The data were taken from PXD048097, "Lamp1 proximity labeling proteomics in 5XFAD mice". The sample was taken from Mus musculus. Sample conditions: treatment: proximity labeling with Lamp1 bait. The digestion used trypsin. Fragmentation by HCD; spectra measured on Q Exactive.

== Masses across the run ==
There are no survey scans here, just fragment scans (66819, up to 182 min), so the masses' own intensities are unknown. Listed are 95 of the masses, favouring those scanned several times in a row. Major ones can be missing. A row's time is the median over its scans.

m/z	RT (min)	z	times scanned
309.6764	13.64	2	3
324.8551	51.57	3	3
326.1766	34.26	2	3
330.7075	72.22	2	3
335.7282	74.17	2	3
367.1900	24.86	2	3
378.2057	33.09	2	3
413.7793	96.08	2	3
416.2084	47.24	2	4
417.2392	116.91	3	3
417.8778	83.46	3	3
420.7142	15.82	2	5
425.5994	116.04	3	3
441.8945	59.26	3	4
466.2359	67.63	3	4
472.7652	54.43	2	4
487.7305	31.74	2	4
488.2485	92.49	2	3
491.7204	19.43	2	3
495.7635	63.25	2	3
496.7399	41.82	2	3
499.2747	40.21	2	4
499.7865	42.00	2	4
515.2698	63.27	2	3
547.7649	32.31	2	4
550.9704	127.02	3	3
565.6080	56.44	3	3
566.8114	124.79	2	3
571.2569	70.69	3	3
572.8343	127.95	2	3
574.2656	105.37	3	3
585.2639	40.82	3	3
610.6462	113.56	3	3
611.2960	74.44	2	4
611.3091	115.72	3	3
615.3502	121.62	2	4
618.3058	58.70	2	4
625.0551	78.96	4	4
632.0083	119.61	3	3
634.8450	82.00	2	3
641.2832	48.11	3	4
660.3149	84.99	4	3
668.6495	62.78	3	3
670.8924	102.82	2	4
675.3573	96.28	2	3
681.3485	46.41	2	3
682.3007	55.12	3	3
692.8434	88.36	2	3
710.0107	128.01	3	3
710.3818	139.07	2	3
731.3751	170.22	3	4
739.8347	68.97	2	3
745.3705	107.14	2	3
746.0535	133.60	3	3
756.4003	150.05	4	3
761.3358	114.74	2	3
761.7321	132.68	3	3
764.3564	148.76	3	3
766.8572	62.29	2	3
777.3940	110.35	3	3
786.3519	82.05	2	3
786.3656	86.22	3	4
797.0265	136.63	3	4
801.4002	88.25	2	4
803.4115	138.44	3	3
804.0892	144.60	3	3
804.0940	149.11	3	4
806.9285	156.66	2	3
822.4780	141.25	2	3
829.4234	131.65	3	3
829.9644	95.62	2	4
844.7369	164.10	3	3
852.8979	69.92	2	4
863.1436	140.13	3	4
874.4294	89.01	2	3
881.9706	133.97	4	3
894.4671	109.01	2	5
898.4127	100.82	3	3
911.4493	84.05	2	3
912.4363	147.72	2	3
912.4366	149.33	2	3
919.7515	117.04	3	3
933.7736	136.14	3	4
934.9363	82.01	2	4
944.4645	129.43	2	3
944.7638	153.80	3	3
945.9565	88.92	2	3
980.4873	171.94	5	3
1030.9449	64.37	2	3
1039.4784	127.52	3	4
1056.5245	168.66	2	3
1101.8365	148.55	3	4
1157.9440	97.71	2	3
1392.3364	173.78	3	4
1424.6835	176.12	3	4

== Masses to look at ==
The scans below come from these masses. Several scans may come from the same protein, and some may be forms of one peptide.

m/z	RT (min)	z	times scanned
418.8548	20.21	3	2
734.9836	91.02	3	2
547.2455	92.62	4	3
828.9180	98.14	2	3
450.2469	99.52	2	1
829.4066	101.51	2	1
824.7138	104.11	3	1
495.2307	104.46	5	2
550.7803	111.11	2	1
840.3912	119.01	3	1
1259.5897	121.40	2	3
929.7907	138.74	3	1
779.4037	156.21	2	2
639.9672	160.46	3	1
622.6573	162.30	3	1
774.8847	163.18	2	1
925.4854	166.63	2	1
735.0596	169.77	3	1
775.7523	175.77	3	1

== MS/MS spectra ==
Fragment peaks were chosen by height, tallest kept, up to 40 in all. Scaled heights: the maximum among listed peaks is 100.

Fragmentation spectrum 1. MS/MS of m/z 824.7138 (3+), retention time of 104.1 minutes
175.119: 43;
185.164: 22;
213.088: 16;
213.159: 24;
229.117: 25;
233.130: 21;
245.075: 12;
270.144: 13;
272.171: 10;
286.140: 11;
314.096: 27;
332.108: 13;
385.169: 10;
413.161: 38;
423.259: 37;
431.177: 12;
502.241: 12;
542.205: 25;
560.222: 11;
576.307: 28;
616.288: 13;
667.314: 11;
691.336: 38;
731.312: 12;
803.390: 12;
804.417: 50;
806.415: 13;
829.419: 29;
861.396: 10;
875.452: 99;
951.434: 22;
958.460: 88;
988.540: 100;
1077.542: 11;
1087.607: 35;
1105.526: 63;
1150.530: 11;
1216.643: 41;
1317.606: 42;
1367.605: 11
Putative peptide: LRFPAEDEFPDLSSHN(deam)NHM(ox)AK 0.80 / LRFPAEDEFPDLSSHNN(deam)HM(ox)AK 0.10
The fragments leave the site open.
From: Creatine kinase B-type (Ckb, Q04447)
Fragment matches (best match):
175.119: 43 (?);
185.164: 22 (?);
213.088: 16 (?);
213.159: 24 (?);
229.117: 25 (?);
233.130: 21 (?);
245.075: 12 (?);
270.144: 13 (?);
272.171: 10 (?);
286.140: 11 (?);
314.096: 27 (?);
332.108: 13 (?);
385.169: 10 (?);
413.161: 38 (?);
423.259: 37 (?);
431.177: 12 (?);
502.241: 12 (y4);
542.205: 25 (internal PAEDE);
560.222: 11 (?);
576.307: 28 (?);
616.288: 13 (y5);
667.314: 11 (y6-CH4SO);
691.336: 38 (?);
731.312: 12 (y6);
803.390: 12 (?);
804.417: 50 (?);
806.415: 13 (?);
829.419: 29 (b7);
861.396: 10 (?);
875.452: 99 (?);
951.434: 22 (?);
958.460: 88 (b8);
988.540: 100 (?);
1077.542: 11 (?);
1087.607: 35 (?);
1105.526: 63 (b9);
1150.530: 11 (?);
1216.643: 41 (?);
1317.606: 42 (b11);
1367.605: 11 (y12)

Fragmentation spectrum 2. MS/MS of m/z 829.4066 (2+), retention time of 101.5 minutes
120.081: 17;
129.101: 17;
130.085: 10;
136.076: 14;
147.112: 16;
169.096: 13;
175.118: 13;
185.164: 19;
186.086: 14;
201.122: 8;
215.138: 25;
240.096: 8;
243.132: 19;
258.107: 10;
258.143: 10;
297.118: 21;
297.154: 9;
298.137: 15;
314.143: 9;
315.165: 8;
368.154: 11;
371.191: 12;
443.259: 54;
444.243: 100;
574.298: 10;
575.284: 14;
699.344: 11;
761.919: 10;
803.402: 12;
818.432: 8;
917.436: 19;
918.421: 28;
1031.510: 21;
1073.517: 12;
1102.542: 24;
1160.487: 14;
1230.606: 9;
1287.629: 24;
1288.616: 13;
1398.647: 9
Putative peptide: LEQGQAIDDLMPAQ(deam)K 0.90
From: Creatine kinase B-type (Ckb, Q04447)
Fragment matches:
120.081: 17 (?);
129.101: 17 (y1-H2O);
130.085: 10 (y1-NH3);
136.076: 14 (?);
147.112: 16 (y1);
169.096: 13 (internal PA);
175.118: 13 (?);
185.164: 19 (?);
186.086: 14 (internal QG);
201.122: 8 (?);
215.138: 25 (a2);
240.096: 8 (internal EQ-H2O);
243.132: 19 (b2);
258.107: 10 (internal EQ);
258.143: 10 (y2-H2O);
297.118: 21 (?);
297.154: 9 (?);
298.137: 15 (internal PAQ(deam));
314.143: 9 (internal QGQ);
315.165: 8 (?);
368.154: 11 (?);
371.191: 12 (b3);
443.259: 54 (?);
444.243: 100 (y4);
574.298: 10 (?);
575.284: 14 (y5);
699.344: 11 (y13-H2O(2+));
761.919: 10 (?);
803.402: 12 (y7);
818.432: 8 (?);
917.436: 19 (?);
918.421: 28 (y8);
1031.510: 21 (y9);
1073.517: 12 (?);
1102.542: 24 (y10);
1160.487: 14 (?);
1230.606: 9 (y11);
1287.629: 24 (y12);
1288.616: 13 (?);
1398.647: 9 (y13-NH3)

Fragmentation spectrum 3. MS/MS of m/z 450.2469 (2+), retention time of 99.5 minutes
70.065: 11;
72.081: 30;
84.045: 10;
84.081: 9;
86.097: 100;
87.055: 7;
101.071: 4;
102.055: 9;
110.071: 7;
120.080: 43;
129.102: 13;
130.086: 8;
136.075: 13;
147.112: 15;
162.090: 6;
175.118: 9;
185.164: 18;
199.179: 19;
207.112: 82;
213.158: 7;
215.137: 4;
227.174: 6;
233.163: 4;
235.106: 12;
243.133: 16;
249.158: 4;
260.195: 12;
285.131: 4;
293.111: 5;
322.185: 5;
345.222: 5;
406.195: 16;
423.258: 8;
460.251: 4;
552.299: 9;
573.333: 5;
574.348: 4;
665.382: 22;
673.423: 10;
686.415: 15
Putative peptide: SFIEYIK 0.98
From: Kinesin-like protein KIF1A (Kif1a, P33173)
Fragment matches:
70.065: 11 (?);
72.081: 30 (?);
84.045: 10 (E-H2O immonium);
84.081: 9 (K-NH3 immonium);
86.097: 100 (L/I immonium);
87.055: 7 (?);
101.071: 4 (?);
102.055: 9 (E immonium);
110.071: 7 (?);
120.080: 43 (F immonium);
129.102: 13 (y1-H2O);
130.086: 8 (y1-NH3);
136.075: 13 (Y immonium);
147.112: 15 (y1);
162.090: 6 (?);
175.118: 9 (?);
185.164: 18 (?);
199.179: 19 (?);
207.112: 82 (a2);
213.158: 7 (?);
215.137: 4 (internal IE-CO);
227.174: 6 (?);
233.163: 4 (?);
235.106: 12 (b2);
243.133: 16 (internal IE);
249.158: 4 (?);
260.195: 12 (y2);
285.131: 4 (?);
293.111: 5 (internal EY);
322.185: 5 (?);
345.222: 5 (?);
406.195: 16 (internal IEY);
423.258: 8 (y3);
460.251: 4 (?);
552.299: 9 (y4);
573.333: 5 (?);
574.348: 4 (?);
665.382: 22 (y5);
673.423: 10 (?);
686.415: 15 (?)

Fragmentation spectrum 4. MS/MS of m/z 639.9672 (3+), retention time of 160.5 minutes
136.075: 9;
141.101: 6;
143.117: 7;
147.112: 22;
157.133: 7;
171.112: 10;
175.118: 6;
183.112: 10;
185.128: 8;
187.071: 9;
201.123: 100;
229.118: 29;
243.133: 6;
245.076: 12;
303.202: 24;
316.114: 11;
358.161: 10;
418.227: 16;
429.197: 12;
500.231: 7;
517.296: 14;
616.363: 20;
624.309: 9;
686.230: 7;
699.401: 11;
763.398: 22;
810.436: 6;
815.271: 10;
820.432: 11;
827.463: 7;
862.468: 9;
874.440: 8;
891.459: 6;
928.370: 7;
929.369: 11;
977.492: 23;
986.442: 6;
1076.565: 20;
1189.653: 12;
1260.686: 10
Putative peptide: LGFSEVELVQM(ox)VVDGVK plus an iron(III) ion in place of three protons (+52.911 Da), site not determined 0.90
From: Creatine kinase B-type (Ckb, Q04447)
Fragment matches:
136.075: 9 (?);
141.101: 6 (?);
143.117: 7 (a2);
147.112: 22 (y1);
157.133: 7 (?);
171.112: 10 (b2);
175.118: 6 (?);
183.112: 10 (?);
185.128: 8 (?);
187.071: 9 (?);
201.123: 100 (?);
229.118: 29 (?);
243.133: 6 (?);
245.076: 12 (?);
303.202: 24 (y3);
316.114: 11 (?);
358.161: 10 (?);
418.227: 16 (y4);
429.197: 12 (?);
500.231: 7 (?);
517.296: 14 (y5);
616.363: 20 (y6);
624.309: 9 (?);
686.230: 7 (b6);
699.401: 11 (y7-CH4SO);
763.398: 22 (y7);
810.436: 6 (?);
815.271: 10 (b7);
820.432: 11 (?);
827.463: 7 (y8-CH4SO);
862.468: 9 (?);
874.440: 8 (?);
891.459: 6 (y8);
928.370: 7 (?);
929.369: 11 (?);
977.492: 23 (?);
986.442: 6 (?);
1076.565: 20 (?);
1189.653: 12 (?);
1260.686: 10 (?)

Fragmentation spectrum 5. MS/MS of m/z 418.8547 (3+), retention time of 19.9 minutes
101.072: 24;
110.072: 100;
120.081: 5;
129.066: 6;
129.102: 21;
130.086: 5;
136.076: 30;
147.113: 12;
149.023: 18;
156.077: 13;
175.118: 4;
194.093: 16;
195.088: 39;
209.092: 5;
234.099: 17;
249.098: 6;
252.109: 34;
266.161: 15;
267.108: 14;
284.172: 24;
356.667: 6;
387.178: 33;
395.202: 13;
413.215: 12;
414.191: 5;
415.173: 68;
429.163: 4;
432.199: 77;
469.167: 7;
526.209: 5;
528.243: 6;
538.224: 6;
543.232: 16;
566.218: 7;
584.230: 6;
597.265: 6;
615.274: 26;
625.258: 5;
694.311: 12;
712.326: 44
Putative peptide: HGGYQPSDEHK 0.99
From: Creatine kinase B-type (Ckb, Q04447)
Fragment matches:
101.072: 24 (Q immonium);
110.072: 100 (H immonium);
120.081: 5 (?);
129.066: 6 (?);
129.102: 21 (y1-H2O);
130.086: 5 (y1-NH3);
136.076: 30 (Y immonium);
147.113: 12 (y1);
149.023: 18 (?);
156.077: 13 (?);
175.118: 4 (?);
194.093: 16 (?);
195.088: 39 (b2);
209.092: 5 (?);
234.099: 17 (b3-H2O);
249.098: 6 (internal EH-H2O);
252.109: 34 (b3);
266.161: 15 (y2-H2O);
267.108: 14 (internal EH);
284.172: 24 (y2);
356.667: 6 (y6(2+));
387.178: 33 (a4);
395.202: 13 (y3-H2O);
413.215: 12 (y3);
414.191: 5 (?);
415.173: 68 (b4);
429.163: 4 (internal PSDE);
432.199: 77 (?);
469.167: 7 (internal SDEH);
526.209: 5 (b5-NH3);
528.243: 6 (y4);
538.224: 6 (?);
543.232: 16 (b5);
566.218: 7 (internal PSDEH);
584.230: 6 (?);
597.265: 6 (y5-H2O);
615.274: 26 (y5);
625.258: 5 (?);
694.311: 12 (y6-H2O);
712.326: 44 (y6)

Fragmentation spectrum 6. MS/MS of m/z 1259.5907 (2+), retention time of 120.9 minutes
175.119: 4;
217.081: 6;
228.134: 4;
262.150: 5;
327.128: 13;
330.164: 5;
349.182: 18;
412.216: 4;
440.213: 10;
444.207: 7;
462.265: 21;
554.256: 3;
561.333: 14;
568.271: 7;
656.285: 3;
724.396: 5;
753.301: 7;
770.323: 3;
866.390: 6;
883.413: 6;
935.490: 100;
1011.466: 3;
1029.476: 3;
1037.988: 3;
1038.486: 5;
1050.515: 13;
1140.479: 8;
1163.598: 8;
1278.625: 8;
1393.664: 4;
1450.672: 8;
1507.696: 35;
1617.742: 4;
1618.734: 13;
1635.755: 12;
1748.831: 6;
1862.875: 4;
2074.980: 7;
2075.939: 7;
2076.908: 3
Putative peptide: TDLNPDNLQGGDDLDPNYVLSSR 0.99
From: Creatine kinase B-type (Ckb, Q04447)
Fragment matches:
175.119: 4 (y1);
217.081: 6 (b2);
228.134: 4 (internal LN);
262.150: 5 (y2);
327.128: 13 (internal NPD);
330.164: 5 (b3);
349.182: 18 (y3);
412.216: 4 (?);
440.213: 10 (internal DLNP);
444.207: 7 (b4);
462.265: 21 (y4);
554.256: 3 (?);
561.333: 14 (y5);
568.271: 7 (internal PDNLQ);
656.285: 3 (b6);
724.396: 5 (y6);
753.301: 7 (b7-NH3);
770.323: 3 (b7);
866.390: 6 (b8-NH3);
883.413: 6 (b8);
935.490: 100 (y8);
1011.466: 3 (b9);
1029.476: 3 (y19-NH3(2+));
1037.988: 3 (y19(2+));
1038.486: 5 (y19(2+)+i);
1050.515: 13 (y9);
1140.479: 8 (?);
1163.598: 8 (y10);
1278.625: 8 (y11);
1393.664: 4 (y12);
1450.672: 8 (y13);
1507.696: 35 (y14);
1617.742: 4 (y15-H2O);
1618.734: 13 (y15-NH3);
1635.755: 12 (y15);
1748.831: 6 (y16);
1862.875: 4 (y17);
2074.980: 7 (?);
2075.939: 7 (?);
2076.908: 3 (?)

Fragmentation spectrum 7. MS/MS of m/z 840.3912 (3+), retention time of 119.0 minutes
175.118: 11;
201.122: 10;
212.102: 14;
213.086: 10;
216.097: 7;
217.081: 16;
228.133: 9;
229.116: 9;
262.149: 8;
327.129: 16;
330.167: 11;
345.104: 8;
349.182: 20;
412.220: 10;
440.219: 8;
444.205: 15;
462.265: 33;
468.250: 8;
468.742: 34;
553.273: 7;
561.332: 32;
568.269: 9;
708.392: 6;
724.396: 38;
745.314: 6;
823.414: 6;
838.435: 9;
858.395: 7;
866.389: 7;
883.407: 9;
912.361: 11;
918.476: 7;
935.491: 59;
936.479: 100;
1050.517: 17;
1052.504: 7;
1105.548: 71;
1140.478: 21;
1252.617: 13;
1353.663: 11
Putative peptide: TDLNPDNLQGGDDLDPNYVLSSR with an M+1 precursor 0.40 / TDLNPDNLQ(deam)GGDDLDPNYVLSSR 0.35 / TDLNPDN(deam)LQGGDDLDPNYVLSSR 0.05
From: Creatine kinase B-type (Ckb, Q04447)
Fragment matches (best match):
175.118: 11 (y1);
201.122: 10 (internal LS);
212.102: 14 (internal NP);
213.086: 10 (internal PD);
216.097: 7 (?);
217.081: 16 (b2);
228.133: 9 (internal LN);
229.116: 9 (internal DL);
262.149: 8 (y2);
327.129: 16 (internal NPD);
330.167: 11 (b3);
345.104: 8 (internal GGDD);
349.182: 20 (y3);
412.220: 10 (?);
440.219: 8 (?);
444.205: 15 (b4);
462.265: 33 (y4);
468.250: 8 (y8(2+));
468.742: 34 (?);
553.273: 7 (?);
561.332: 32 (y5);
568.269: 9 (internal PDNLQ);
708.392: 6 (?);
724.396: 38 (y6);
745.314: 6 (?);
823.414: 6 (?);
838.435: 9 (y7);
858.395: 7 (?);
866.389: 7 (b8-NH3);
883.407: 9 (b8);
912.361: 11 (?);
918.476: 7 (?);
935.491: 59 (y8);
936.479: 100 (?);
1050.517: 17 (y9);
1052.504: 7 (?);
1105.548: 71 (?);
1140.478: 21 (?);
1252.617: 13 (?);
1353.663: 11 (?)

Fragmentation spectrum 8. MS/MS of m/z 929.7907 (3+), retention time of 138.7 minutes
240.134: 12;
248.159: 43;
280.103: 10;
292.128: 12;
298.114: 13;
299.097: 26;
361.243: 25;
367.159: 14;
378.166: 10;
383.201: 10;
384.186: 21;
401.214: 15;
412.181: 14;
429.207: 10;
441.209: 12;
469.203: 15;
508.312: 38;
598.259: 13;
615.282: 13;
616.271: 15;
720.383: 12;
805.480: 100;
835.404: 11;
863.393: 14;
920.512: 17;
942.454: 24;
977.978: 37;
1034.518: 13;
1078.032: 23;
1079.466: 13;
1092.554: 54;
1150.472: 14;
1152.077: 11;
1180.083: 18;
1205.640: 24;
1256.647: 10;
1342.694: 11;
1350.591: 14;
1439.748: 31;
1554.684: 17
Putative peptide: GNSGLGFSIAGGTDNPHIGDDPSIFITK 0.99
From: Disks large homolog 4 (Dlg4, Q62108)
Fragment matches:
240.134: 12 (?);
248.159: 43 (y2);
280.103: 10 (?);
292.128: 12 (internal GFS);
298.114: 13 (b4-H2O);
299.097: 26 (b4-NH3);
361.243: 25 (y3);
367.159: 14 (?);
378.166: 10 (?);
383.201: 10 (?);
384.186: 21 (?);
401.214: 15 (a5);
412.181: 14 (b5-NH3);
429.207: 10 (b5);
441.209: 12 (?);
469.203: 15 (b6-NH3);
508.312: 38 (y4);
598.259: 13 (?);
615.282: 13 (b7-H2O);
616.271: 15 (b7-NH3);
720.383: 12 (y13(2+));
805.480: 100 (y7);
835.404: 11 (?);
863.393: 14 (?);
920.512: 17 (y8);
942.454: 24 (y18(2+));
977.978: 37 (y19(2+));
1034.518: 13 (y20(2+));
1078.032: 23 (y21(2+));
1079.466: 13 (?);
1092.554: 54 (y10);
1150.472: 14 (?);
1152.077: 11 (?);
1180.083: 18 (y23(2+));
1205.640: 24 (y11);
1256.647: 10 (?);
1342.694: 11 (y12);
1350.591: 14 (?);
1439.748: 31 (y13);
1554.684: 17 (?)

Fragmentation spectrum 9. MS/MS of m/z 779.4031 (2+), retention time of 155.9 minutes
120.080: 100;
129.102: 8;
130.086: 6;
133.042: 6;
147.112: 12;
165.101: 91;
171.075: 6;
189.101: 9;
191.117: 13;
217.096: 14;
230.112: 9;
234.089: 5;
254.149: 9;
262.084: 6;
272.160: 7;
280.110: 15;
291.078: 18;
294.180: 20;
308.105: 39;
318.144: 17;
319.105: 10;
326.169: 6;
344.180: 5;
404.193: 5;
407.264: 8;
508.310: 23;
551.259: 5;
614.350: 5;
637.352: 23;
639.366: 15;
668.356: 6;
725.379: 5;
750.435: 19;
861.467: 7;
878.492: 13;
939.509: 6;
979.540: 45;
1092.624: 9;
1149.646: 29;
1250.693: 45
Putative peptide: FC(cam)TGLTQIETLFK 0.99
From: Creatine kinase B-type (Ckb, Q04447)
Fragment matches:
120.080: 100 (F immonium);
129.102: 8 (y1-H2O);
130.086: 6 (y1-NH3);
133.042: 6 (C(cam) immonium);
147.112: 12 (y1);
165.101: 91 (?);
171.075: 6 (?);
189.101: 9 (?);
191.117: 13 (?);
217.096: 14 (?);
230.112: 9 (internal TQ);
234.089: 5 (internal C(cam)T-CO);
254.149: 9 (internal TGL-H2O);
262.084: 6 (internal C(cam)T);
272.160: 7 (internal TGL);
280.110: 15 (a2);
291.078: 18 (?);
294.180: 20 (y2);
308.105: 39 (b2);
318.144: 17 (?);
319.105: 10 (internal C(cam)TG);
326.169: 6 (internal IET-H2O);
344.180: 5 (internal IET);
404.193: 5 (?);
407.264: 8 (y3);
508.310: 23 (y4);
551.259: 5 (?);
614.350: 5 (?);
637.352: 23 (y5);
639.366: 15 (?);
668.356: 6 (?);
725.379: 5 (?);
750.435: 19 (y6);
861.467: 7 (y7-NH3);
878.492: 13 (y7);
939.509: 6 (?);
979.540: 45 (y8);
1092.624: 9 (y9);
1149.646: 29 (y10);
1250.693: 45 (y11)

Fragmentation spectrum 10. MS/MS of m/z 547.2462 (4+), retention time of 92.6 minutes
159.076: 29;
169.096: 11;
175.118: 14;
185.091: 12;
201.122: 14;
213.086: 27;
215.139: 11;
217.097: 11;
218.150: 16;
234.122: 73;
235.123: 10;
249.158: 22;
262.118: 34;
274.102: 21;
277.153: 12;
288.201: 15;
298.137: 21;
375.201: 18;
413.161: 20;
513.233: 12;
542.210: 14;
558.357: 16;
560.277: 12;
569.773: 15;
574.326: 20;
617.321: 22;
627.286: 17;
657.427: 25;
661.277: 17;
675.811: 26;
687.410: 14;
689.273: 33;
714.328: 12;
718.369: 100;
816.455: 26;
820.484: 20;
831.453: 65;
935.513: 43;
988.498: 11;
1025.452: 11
Putative peptide: FPAEDEFPDLSSHNNHMAK 0.90
From: Creatine kinase B-type (Ckb, Q04447)
Fragment matches:
159.076: 29 (?);
169.096: 11 (?);
175.118: 14 (?);
185.091: 12 (?);
201.122: 14 (y2-NH3);
213.086: 27 (?);
215.139: 11 (?);
217.097: 11 (?);
218.150: 16 (y2);
234.122: 73 (?);
235.123: 10 (?);
249.158: 22 (?);
262.118: 34 (?);
274.102: 21 (?);
277.153: 12 (?);
288.201: 15 (?);
298.137: 21 (?);
375.201: 18 (?);
413.161: 20 (?);
513.233: 12 (y9(2+));
542.210: 14 (?);
558.357: 16 (?);
560.277: 12 (?);
569.773: 15 (y10(2+));
574.326: 20 (?);
617.321: 22 (?);
627.286: 17 (y11(2+));
657.427: 25 (?);
661.277: 17 (a6);
675.811: 26 (y12(2+));
687.410: 14 (?);
689.273: 33 (b6);
714.328: 12 (y6);
718.369: 100 (?);
816.455: 26 (?);
820.484: 20 (?);
831.453: 65 (?);
935.513: 43 (?);
988.498: 11 (?);
1025.452: 11 (y9)

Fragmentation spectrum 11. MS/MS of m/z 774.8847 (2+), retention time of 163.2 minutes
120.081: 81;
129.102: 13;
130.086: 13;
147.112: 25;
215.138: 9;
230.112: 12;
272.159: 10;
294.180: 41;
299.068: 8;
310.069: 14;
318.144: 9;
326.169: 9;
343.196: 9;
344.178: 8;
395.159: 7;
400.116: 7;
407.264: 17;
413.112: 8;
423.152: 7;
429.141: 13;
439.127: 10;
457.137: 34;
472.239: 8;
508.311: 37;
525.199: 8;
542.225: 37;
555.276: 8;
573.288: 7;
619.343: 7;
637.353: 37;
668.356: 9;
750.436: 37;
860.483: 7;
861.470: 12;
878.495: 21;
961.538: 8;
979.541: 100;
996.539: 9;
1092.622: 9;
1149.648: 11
Against scan 9, the neutral mass is about 9.04 Da lighter. Shared peaks include that scan's y3, y4, y5, y6, y7, y8, y9 and y10. Shifted by that mass: that scan's b2 to 299.068.
Putative peptide: FC(triox)TGLTQIETLFK 0.90
From: Creatine kinase B-type (Ckb, Q04447)
Fragment matches:
120.081: 81 (F immonium);
129.102: 13 (y1-H2O);
130.086: 13 (y1-NH3);
147.112: 25 (y1);
215.138: 9 (internal LT);
230.112: 12 (internal TQ);
272.159: 10 (internal TGL);
294.180: 41 (y2);
299.068: 8 (b2);
310.069: 14 (internal C(triox)TG);
318.144: 9 (?);
326.169: 9 (internal IET-H2O);
343.196: 9 (internal LTQ);
344.178: 8 (internal IET);
395.159: 7 (?);
400.116: 7 (b3);
407.264: 17 (y3);
413.112: 8 (?);
423.152: 7 (internal C(triox)TGL);
429.141: 13 (a4);
439.127: 10 (b4-H2O);
457.137: 34 (b4);
472.239: 8 (internal TQIE);
508.311: 37 (y4);
525.199: 8 (?);
542.225: 37 (?);
555.276: 8 (?);
573.288: 7 (?);
619.343: 7 (y5-H2O);
637.353: 37 (y5);
668.356: 9 (?);
750.436: 37 (y6);
860.483: 7 (y7-H2O);
861.470: 12 (y7-NH3);
878.495: 21 (y7);
961.538: 8 (y8-H2O);
979.541: 100 (y8);
996.539: 9 (?);
1092.622: 9 (y9);
1149.648: 11 (y10)

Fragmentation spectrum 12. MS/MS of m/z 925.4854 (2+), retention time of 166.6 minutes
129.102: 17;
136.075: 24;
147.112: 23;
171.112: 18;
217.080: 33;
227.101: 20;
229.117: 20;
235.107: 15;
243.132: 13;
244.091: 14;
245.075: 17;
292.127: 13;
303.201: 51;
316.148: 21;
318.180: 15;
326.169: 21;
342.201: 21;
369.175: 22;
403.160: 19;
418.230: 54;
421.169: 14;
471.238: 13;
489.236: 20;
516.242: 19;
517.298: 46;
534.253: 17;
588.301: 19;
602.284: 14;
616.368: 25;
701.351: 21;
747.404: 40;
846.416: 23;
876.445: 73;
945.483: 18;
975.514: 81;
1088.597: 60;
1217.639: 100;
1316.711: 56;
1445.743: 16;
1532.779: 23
Relative to scan 4, this peptide measures about 67.92 Da lighter. Recurring here: that scan's b2, y1, y3, y4, y5 and y6.
Putative peptide: LGFSEVELVQ(deam)MVVDGVK 0.99
From: Creatine kinase B-type (Ckb, Q04447)
Fragment matches:
129.102: 17 (y1-H2O);
136.075: 24 (?);
147.112: 23 (y1);
171.112: 18 (b2);
217.080: 33 (internal SE);
227.101: 20 (?);
229.117: 20 (internal EV);
235.107: 15 (internal FS);
243.132: 13 (internal EL);
244.091: 14 (?);
245.075: 17 (?);
292.127: 13 (internal GFS);
303.201: 51 (y3);
316.148: 21 (internal SEV);
318.180: 15 (b3);
326.169: 21 (?);
342.201: 21 (internal VEL);
369.175: 22 (?);
403.160: 19 (?);
418.230: 54 (y4);
421.169: 14 (internal GFSE);
471.238: 13 (?);
489.236: 20 (?);
516.242: 19 (b5-H2O);
517.298: 46 (y5);
534.253: 17 (b5);
588.301: 19 (?);
602.284: 14 (?);
616.368: 25 (y6);
701.351: 21 (?);
747.404: 40 (y7);
846.416: 23 (?);
876.445: 73 (y8);
945.483: 18 (?);
975.514: 81 (y9);
1088.597: 60 (y10);
1217.639: 100 (y11);
1316.711: 56 (y12);
1445.743: 16 (y13);
1532.779: 23 (y14)

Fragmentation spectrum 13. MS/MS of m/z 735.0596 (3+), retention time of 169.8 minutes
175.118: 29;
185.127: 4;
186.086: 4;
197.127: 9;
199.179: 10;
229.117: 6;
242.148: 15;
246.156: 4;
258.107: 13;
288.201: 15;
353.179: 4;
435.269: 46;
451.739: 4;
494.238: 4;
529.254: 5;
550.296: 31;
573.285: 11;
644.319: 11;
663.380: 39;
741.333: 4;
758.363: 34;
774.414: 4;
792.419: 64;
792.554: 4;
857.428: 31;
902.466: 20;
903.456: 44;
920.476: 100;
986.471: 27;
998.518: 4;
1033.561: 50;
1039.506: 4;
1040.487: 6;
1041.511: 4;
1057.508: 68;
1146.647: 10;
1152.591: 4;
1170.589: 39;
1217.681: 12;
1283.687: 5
Putative peptide: KSDLEANVEALIQEIDFLR 0.99
Fragment matches:
175.118: 29 (y1);
185.127: 4 (internal AL);
186.086: 4 (internal AN);
197.127: 9 (?);
199.179: 10 (?);
229.117: 6 (internal DL);
242.148: 15 (internal IQ);
246.156: 4 (?);
258.107: 13 (internal QE);
288.201: 15 (y2);
353.179: 4 (?);
435.269: 46 (y3);
451.739: 4 (y7-H2O(2+));
494.238: 4 (?);
529.254: 5 (b10(2+));
550.296: 31 (y4);
573.285: 11 (b5);
644.319: 11 (b6);
663.380: 39 (y5);
741.333: 4 (b7-NH3);
758.363: 34 (b7);
774.414: 4 (y6-H2O);
792.419: 64 (y6);
792.554: 4 (?);
857.428: 31 (b8);
902.466: 20 (y7-H2O);
903.456: 44 (y7-NH3);
920.476: 100 (y7);
986.471: 27 (b9);
998.518: 4 (?);
1033.561: 50 (y8);
1039.506: 4 (b10-H2O);
1040.487: 6 (b10-NH3);
1041.511: 4 (?);
1057.508: 68 (b10);
1146.647: 10 (y9);
1152.591: 4 (b11-H2O);
1170.589: 39 (b11);
1217.681: 12 (y10);
1283.687: 5 (b12)

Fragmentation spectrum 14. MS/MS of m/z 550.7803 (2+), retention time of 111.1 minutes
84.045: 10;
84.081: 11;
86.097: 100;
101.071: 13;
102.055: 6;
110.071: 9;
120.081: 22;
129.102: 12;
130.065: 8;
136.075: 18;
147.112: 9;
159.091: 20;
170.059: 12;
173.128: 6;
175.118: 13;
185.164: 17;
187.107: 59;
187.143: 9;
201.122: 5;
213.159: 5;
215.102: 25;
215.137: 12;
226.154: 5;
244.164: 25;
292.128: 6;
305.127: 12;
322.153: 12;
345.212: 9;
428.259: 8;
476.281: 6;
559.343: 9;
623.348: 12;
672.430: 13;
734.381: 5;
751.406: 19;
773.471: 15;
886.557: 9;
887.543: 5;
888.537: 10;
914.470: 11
Putative peptide: WYQFTSLR 0.99
From: Kinesin-like protein KIF1A (Kif1a, P33173)
Fragment matches:
84.045: 10 (Q-NH3 immonium);
84.081: 11 (?);
86.097: 100 (L/I immonium);
101.071: 13 (Q immonium);
102.055: 6 (?);
110.071: 9 (?);
120.081: 22 (F immonium);
129.102: 12 (?);
130.065: 8 (?);
136.075: 18 (Y immonium);
147.112: 9 (?);
159.091: 20 (W immonium);
170.059: 12 (?);
173.128: 6 (internal SL-CO);
175.118: 13 (y1);
185.164: 17 (?);
187.107: 59 (?);
187.143: 9 (?);
201.122: 5 (internal SL);
213.159: 5 (?);
215.102: 25 (?);
215.137: 12 (?);
226.154: 5 (?);
244.164: 25 (?);
292.128: 6 (internal YQ);
305.127: 12 (?);
322.153: 12 (a2);
345.212: 9 (?);
428.259: 8 (?);
476.281: 6 (y4);
559.343: 9 (?);
623.348: 12 (y5);
672.430: 13 (?);
734.381: 5 (y6-NH3);
751.406: 19 (y6);
773.471: 15 (?);
886.557: 9 (?);
887.543: 5 (?);
888.537: 10 (?);
914.470: 11 (y7)
Likely interfering peptide: DVLTITLTPK, charge 2, m/z 550.83; its peaks: y1 147.112, b2 215.102, y2 244.164, y3 345.212, y5 559.343, y6 672.430, y7 773.471, y8 886.557

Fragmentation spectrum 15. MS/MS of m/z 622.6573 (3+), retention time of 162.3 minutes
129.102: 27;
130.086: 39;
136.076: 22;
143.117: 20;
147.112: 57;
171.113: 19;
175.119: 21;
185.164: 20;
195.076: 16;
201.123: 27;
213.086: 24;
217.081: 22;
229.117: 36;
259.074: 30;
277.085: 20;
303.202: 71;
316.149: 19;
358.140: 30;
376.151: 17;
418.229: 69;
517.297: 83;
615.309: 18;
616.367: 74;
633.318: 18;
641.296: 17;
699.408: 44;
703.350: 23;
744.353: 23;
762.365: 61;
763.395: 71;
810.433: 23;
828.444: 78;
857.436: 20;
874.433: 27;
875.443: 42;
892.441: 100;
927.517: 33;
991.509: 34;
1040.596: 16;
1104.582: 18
Compared with scan 12, this peptide measures about 15.99 Da heavier. Shared peaks include scan 12's b2, y1, y3, y4, y5 and y6. Moved by the same mass: that scan's y7 to 763.395, y8 to 892.441, y9 to 991.509, y10 to 1104.582.
Putative peptide: LGFSEVELVQ(deam)M(ox)VVDGVK 0.99
From: Creatine kinase B-type (Ckb, Q04447)
Fragment matches:
129.102: 27 (y1-H2O);
130.086: 39 (y1-NH3);
136.076: 22 (?);
143.117: 20 (a2);
147.112: 57 (y1);
171.113: 19 (b2);
175.119: 21 (?);
185.164: 20 (?);
195.076: 16 (?);
201.123: 27 (internal EV-CO);
213.086: 24 (?);
217.081: 22 (internal SE);
229.117: 36 (internal EV);
259.074: 30 (?);
277.085: 20 (internal Q(deam)M(ox));
303.202: 71 (y3);
316.149: 19 (internal SEV);
358.140: 30 (?);
376.151: 17 (internal VQ(deam)M(ox));
418.229: 69 (y4);
517.297: 83 (y5);
615.309: 18 (b6-H2O);
616.367: 74 (y6);
633.318: 18 (b6);
641.296: 17 (?);
699.408: 44 (?);
703.350: 23 (?);
744.353: 23 (b7-H2O);
762.365: 61 (b7);
763.395: 71 (y7);
810.433: 23 (?);
828.444: 78 (y8-CH4SO);
857.436: 20 (b8-H2O);
874.433: 27 (y8-H2O);
875.443: 42 (b8);
892.441: 100 (y8);
927.517: 33 (y9-CH4SO);
991.509: 34 (y9);
1040.596: 16 (y10-CH4SO);
1104.582: 18 (y10)

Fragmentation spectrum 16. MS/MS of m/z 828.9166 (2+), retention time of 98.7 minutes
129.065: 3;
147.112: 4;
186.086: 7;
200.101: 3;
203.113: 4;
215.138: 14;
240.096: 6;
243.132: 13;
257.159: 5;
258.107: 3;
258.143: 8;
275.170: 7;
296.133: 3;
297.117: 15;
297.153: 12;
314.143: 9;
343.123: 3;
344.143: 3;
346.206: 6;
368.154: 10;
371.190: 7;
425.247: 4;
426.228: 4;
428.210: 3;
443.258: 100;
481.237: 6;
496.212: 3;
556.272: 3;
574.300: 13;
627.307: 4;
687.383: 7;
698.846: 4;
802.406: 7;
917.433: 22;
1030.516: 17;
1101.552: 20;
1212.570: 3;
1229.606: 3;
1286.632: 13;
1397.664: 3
Compared with scan 2, this peptide measures about 0.98 Da lighter. Shared peaks include scan 2's b2, b3 and y1. Shifted by that mass: scan 2's y4 to 443.258, y5 to 574.300, y7 to 802.406, y8 to 917.433, y9 to 1030.516.
Putative peptide: LEQGQAIDDLMPAQK 0.99
From: Creatine kinase B-type (Ckb, Q04447)
Fragment matches:
129.065: 3 (?);
147.112: 4 (y1);
186.086: 7 (internal QG);
200.101: 3 (internal QA);
203.113: 4 (?);
215.138: 14 (a2);
240.096: 6 (internal EQ-H2O);
243.132: 13 (b2);
257.159: 5 (y2-H2O);
258.107: 3 (internal EQ);
258.143: 8 (y2-NH3);
275.170: 7 (y2);
296.133: 3 (?);
297.117: 15 (?);
297.153: 12 (internal PAQ);
314.143: 9 (internal QGQ);
343.123: 3 (?);
344.143: 3 (internal IDD);
346.206: 6 (y3);
368.154: 10 (?);
371.190: 7 (b3);
425.247: 4 (y4-H2O);
426.228: 4 (y4-NH3);
428.210: 3 (b4);
443.258: 100 (y4);
481.237: 6 (?);
496.212: 3 (?);
556.272: 3 (b5);
574.300: 13 (y5);
627.307: 4 (b6);
687.383: 7 (y6);
698.846: 4 (y13-H2O(2+));
802.406: 7 (y7);
917.433: 22 (y8);
1030.516: 17 (y9);
1101.552: 20 (y10);
1212.570: 3 (?);
1229.606: 3 (y11);
1286.632: 13 (y12);
1397.664: 3 (y13-NH3)

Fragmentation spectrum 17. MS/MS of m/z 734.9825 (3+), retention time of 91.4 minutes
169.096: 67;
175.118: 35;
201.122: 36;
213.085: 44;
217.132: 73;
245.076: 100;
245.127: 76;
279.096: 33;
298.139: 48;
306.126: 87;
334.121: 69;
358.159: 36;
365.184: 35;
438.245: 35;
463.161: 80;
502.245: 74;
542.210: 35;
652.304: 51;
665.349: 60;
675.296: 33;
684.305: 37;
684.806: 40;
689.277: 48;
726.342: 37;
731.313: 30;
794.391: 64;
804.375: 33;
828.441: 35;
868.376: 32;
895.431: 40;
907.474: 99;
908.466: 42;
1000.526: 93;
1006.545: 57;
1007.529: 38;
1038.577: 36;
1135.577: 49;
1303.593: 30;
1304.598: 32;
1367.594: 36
Against scan 10, this peptide measures about 16.97 Da heavier. Recurring here: that scan's b6. Moved by the same mass, divided by the ion's charge: that scan's y6 to 731.313, y12(2+) to 684.305.
Putative peptide: FPAEDEFPDLSSHNN(deam)HM(ox)AK 0.60 / FPAEDEFPDLSSHN(deam)NHM(ox)AK 0.30
The fragments leave the site open.
From: Creatine kinase B-type (Ckb, Q04447)
Fragment matches (best match):
169.096: 67 (?);
175.118: 35 (?);
201.122: 36 (y2-NH3);
213.085: 44 (?);
217.132: 73 (a2);
245.076: 100 (?);
245.127: 76 (b2);
279.096: 33 (?);
298.139: 48 (internal PAE);
306.126: 87 (?);
334.121: 69 (?);
358.159: 36 (?);
365.184: 35 (y3);
438.245: 35 (y4-CH4SO);
463.161: 80 (?);
502.245: 74 (y4);
542.210: 35 (internal PAEDE);
652.304: 51 (y12-CH4SO(2+));
665.349: 60 (?);
675.296: 33 (y12-H2O(2+));
684.305: 37 (y12(2+));
684.806: 40 (y12(2+)+i);
689.277: 48 (b6);
726.342: 37 (?);
731.313: 30 (y6);
794.391: 64 (?);
804.375: 33 (y7-CH4SO);
828.441: 35 (?);
868.376: 32 (y7);
895.431: 40 (?);
907.474: 99 (?);
908.466: 42 (?);
1000.526: 93 (?);
1006.545: 57 (?);
1007.529: 38 (?);
1038.577: 36 (?);
1135.577: 49 (?);
1303.593: 30 (y12-CH4SO);
1304.598: 32 (y12-CH4SO+i);
1367.594: 36 (y12)

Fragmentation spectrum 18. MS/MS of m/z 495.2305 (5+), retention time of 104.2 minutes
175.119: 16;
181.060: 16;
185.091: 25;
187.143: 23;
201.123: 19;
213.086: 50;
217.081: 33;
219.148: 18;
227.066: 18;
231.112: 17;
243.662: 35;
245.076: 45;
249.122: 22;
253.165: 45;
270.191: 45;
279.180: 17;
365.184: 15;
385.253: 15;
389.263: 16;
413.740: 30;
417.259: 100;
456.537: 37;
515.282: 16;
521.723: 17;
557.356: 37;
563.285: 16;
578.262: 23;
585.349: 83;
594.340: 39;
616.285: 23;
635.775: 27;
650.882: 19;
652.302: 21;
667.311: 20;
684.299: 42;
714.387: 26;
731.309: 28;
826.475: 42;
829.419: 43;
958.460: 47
Putative peptide: LRFPAEDEFPDLSSHN(deam)NHM(ox)AK 0.90 / LRFPAEDEFPDLSSHNN(deam)HM(ox)AK 0.05
The fragments leave the site open.
From: Creatine kinase B-type (Ckb, Q04447)
Fragment matches (best match):
175.119: 16 (?);
181.060: 16 (?);
185.091: 25 (internal PD-CO);
187.143: 23 (?);
201.123: 19 (y2-NH3);
213.086: 50 (internal PD);
217.081: 33 (internal ED-CO);
219.148: 18 (?);
227.066: 18 (internal ED-H2O);
231.112: 17 (?);
243.662: 35 (?);
245.076: 45 (internal ED);
249.122: 22 (?);
253.165: 45 (b2-NH3);
270.191: 45 (b2);
279.180: 17 (?);
365.184: 15 (y3);
385.253: 15 (?);
389.263: 16 (a3);
413.740: 30 (?);
417.259: 100 (b3);
456.537: 37 (y12(3+));
515.282: 16 (?);
521.723: 17 (y9(2+));
557.356: 37 (a5);
563.285: 16 (?);
578.262: 23 (y10(2+));
585.349: 83 (b5);
594.340: 39 (?);
616.285: 23 (y5);
635.775: 27 (y11(2+));
650.882: 19 (?);
652.302: 21 (y12-CH4SO(2+));
667.311: 20 (y6-CH4SO);
684.299: 42 (y12(2+));
714.387: 26 (b6);
731.309: 28 (y6);
826.475: 42 (?);
829.419: 43 (b7);
958.460: 47 (b8)

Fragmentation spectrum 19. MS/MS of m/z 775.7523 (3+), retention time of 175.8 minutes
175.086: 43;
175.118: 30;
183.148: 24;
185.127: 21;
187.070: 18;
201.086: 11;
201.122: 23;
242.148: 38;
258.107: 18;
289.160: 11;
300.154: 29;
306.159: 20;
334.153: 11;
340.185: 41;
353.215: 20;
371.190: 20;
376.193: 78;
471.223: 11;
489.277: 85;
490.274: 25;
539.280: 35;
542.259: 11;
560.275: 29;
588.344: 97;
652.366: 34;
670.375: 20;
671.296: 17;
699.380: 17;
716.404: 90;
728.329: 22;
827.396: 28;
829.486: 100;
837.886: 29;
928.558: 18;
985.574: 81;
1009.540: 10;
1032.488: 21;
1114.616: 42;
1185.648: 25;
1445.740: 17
Putative peptide: ALGELSVPIEMAEGVLQVLSNR 0.99
From: Cullin-9 (Cul9, Q80TT8)
Fragment matches:
175.086: 43 (?);
175.118: 30 (y1);
183.148: 24 (?);
185.127: 21 (b2);
187.070: 18 (internal GE);
201.086: 11 (internal AE);
201.122: 23 (internal LS);
242.148: 38 (b3);
258.107: 18 (internal AEG);
289.160: 11 (y2);
300.154: 29 (internal LGE);
306.159: 20 (?);
334.153: 11 (?);
340.185: 41 (internal PIE);
353.215: 20 (?);
371.190: 20 (b4);
376.193: 78 (y3);
471.223: 11 (internal PIEM);
489.277: 85 (y4);
490.274: 25 (?);
539.280: 35 (?);
542.259: 11 (internal PIEMA);
560.275: 29 (?);
588.344: 97 (y5);
652.366: 34 (b7-H2O);
670.375: 20 (b7);
671.296: 17 (?);
699.380: 17 (y6-NH3);
716.404: 90 (y6);
728.329: 22 (?);
827.396: 28 (?);
829.486: 100 (y7);
837.886: 29 (?);
928.558: 18 (y8);
985.574: 81 (y9);
1009.540: 10 (?);
1032.488: 21 (?);
1114.616: 42 (y10);
1185.648: 25 (y11);
1445.740: 17 (y13)

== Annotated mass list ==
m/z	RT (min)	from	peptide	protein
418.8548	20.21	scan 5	HGGYQPSDEHK	Ckb
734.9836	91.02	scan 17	FPAEDEFPDLSSHNN(deam)HM(ox)AK (site uncertain)	Ckb
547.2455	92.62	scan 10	FPAEDEFPDLSSHNNHMAK	Ckb
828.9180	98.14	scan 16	LEQGQAIDDLMPAQK	Ckb
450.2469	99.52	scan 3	SFIEYIK	Kif1a
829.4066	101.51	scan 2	LEQGQAIDDLMPAQ(deam)K	Ckb
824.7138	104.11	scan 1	LRFPAEDEFPDLSSHN(deam)NHM(ox)AK (site uncertain)	Ckb
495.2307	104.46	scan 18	LRFPAEDEFPDLSSHN(deam)NHM(ox)AK (site uncertain)	Ckb
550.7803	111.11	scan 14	WYQFTSLR	Kif1a
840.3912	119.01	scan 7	TDLNPDNLQGGDDLDPNYVLSSR with an M+1 precursor (modification uncertain)	Ckb
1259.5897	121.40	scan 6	TDLNPDNLQGGDDLDPNYVLSSR	Ckb
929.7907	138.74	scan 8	GNSGLGFSIAGGTDNPHIGDDPSIFITK	Dlg4
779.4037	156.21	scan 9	FC(cam)TGLTQIETLFK	Ckb
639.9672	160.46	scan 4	LGFSEVELVQM(ox)VVDGVK + an iron(III) ion in place of three protons (+52.911 Da) (site open)	Ckb
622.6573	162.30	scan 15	LGFSEVELVQ(deam)M(ox)VVDGVK	Ckb
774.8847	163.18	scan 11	FC(triox)TGLTQIETLFK	Ckb
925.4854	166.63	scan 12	LGFSEVELVQ(deam)MVVDGVK	Ckb
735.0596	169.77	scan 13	KSDLEANVEALIQEIDFLR	-
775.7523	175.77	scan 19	ALGELSVPIEMAEGVLQVLSNR	Cul9

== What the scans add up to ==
- Scans 1, 2, 4, 5, 6, 7, 9, 10, 11, 12, 15, 16, 17 and 18: 7 peptides of Creatine kinase B-type (Ckb, Q04447). These scans cover residues 12-32, 97-130, 253-265, 342-358 and 367-381 of its 381 residues.
- Scans 3 and 14: 2 peptides of Kinesin-like protein KIF1A (Kif1a, P33173). These scans cover residues 716-723 and 1061-1067 of its 1695 residues.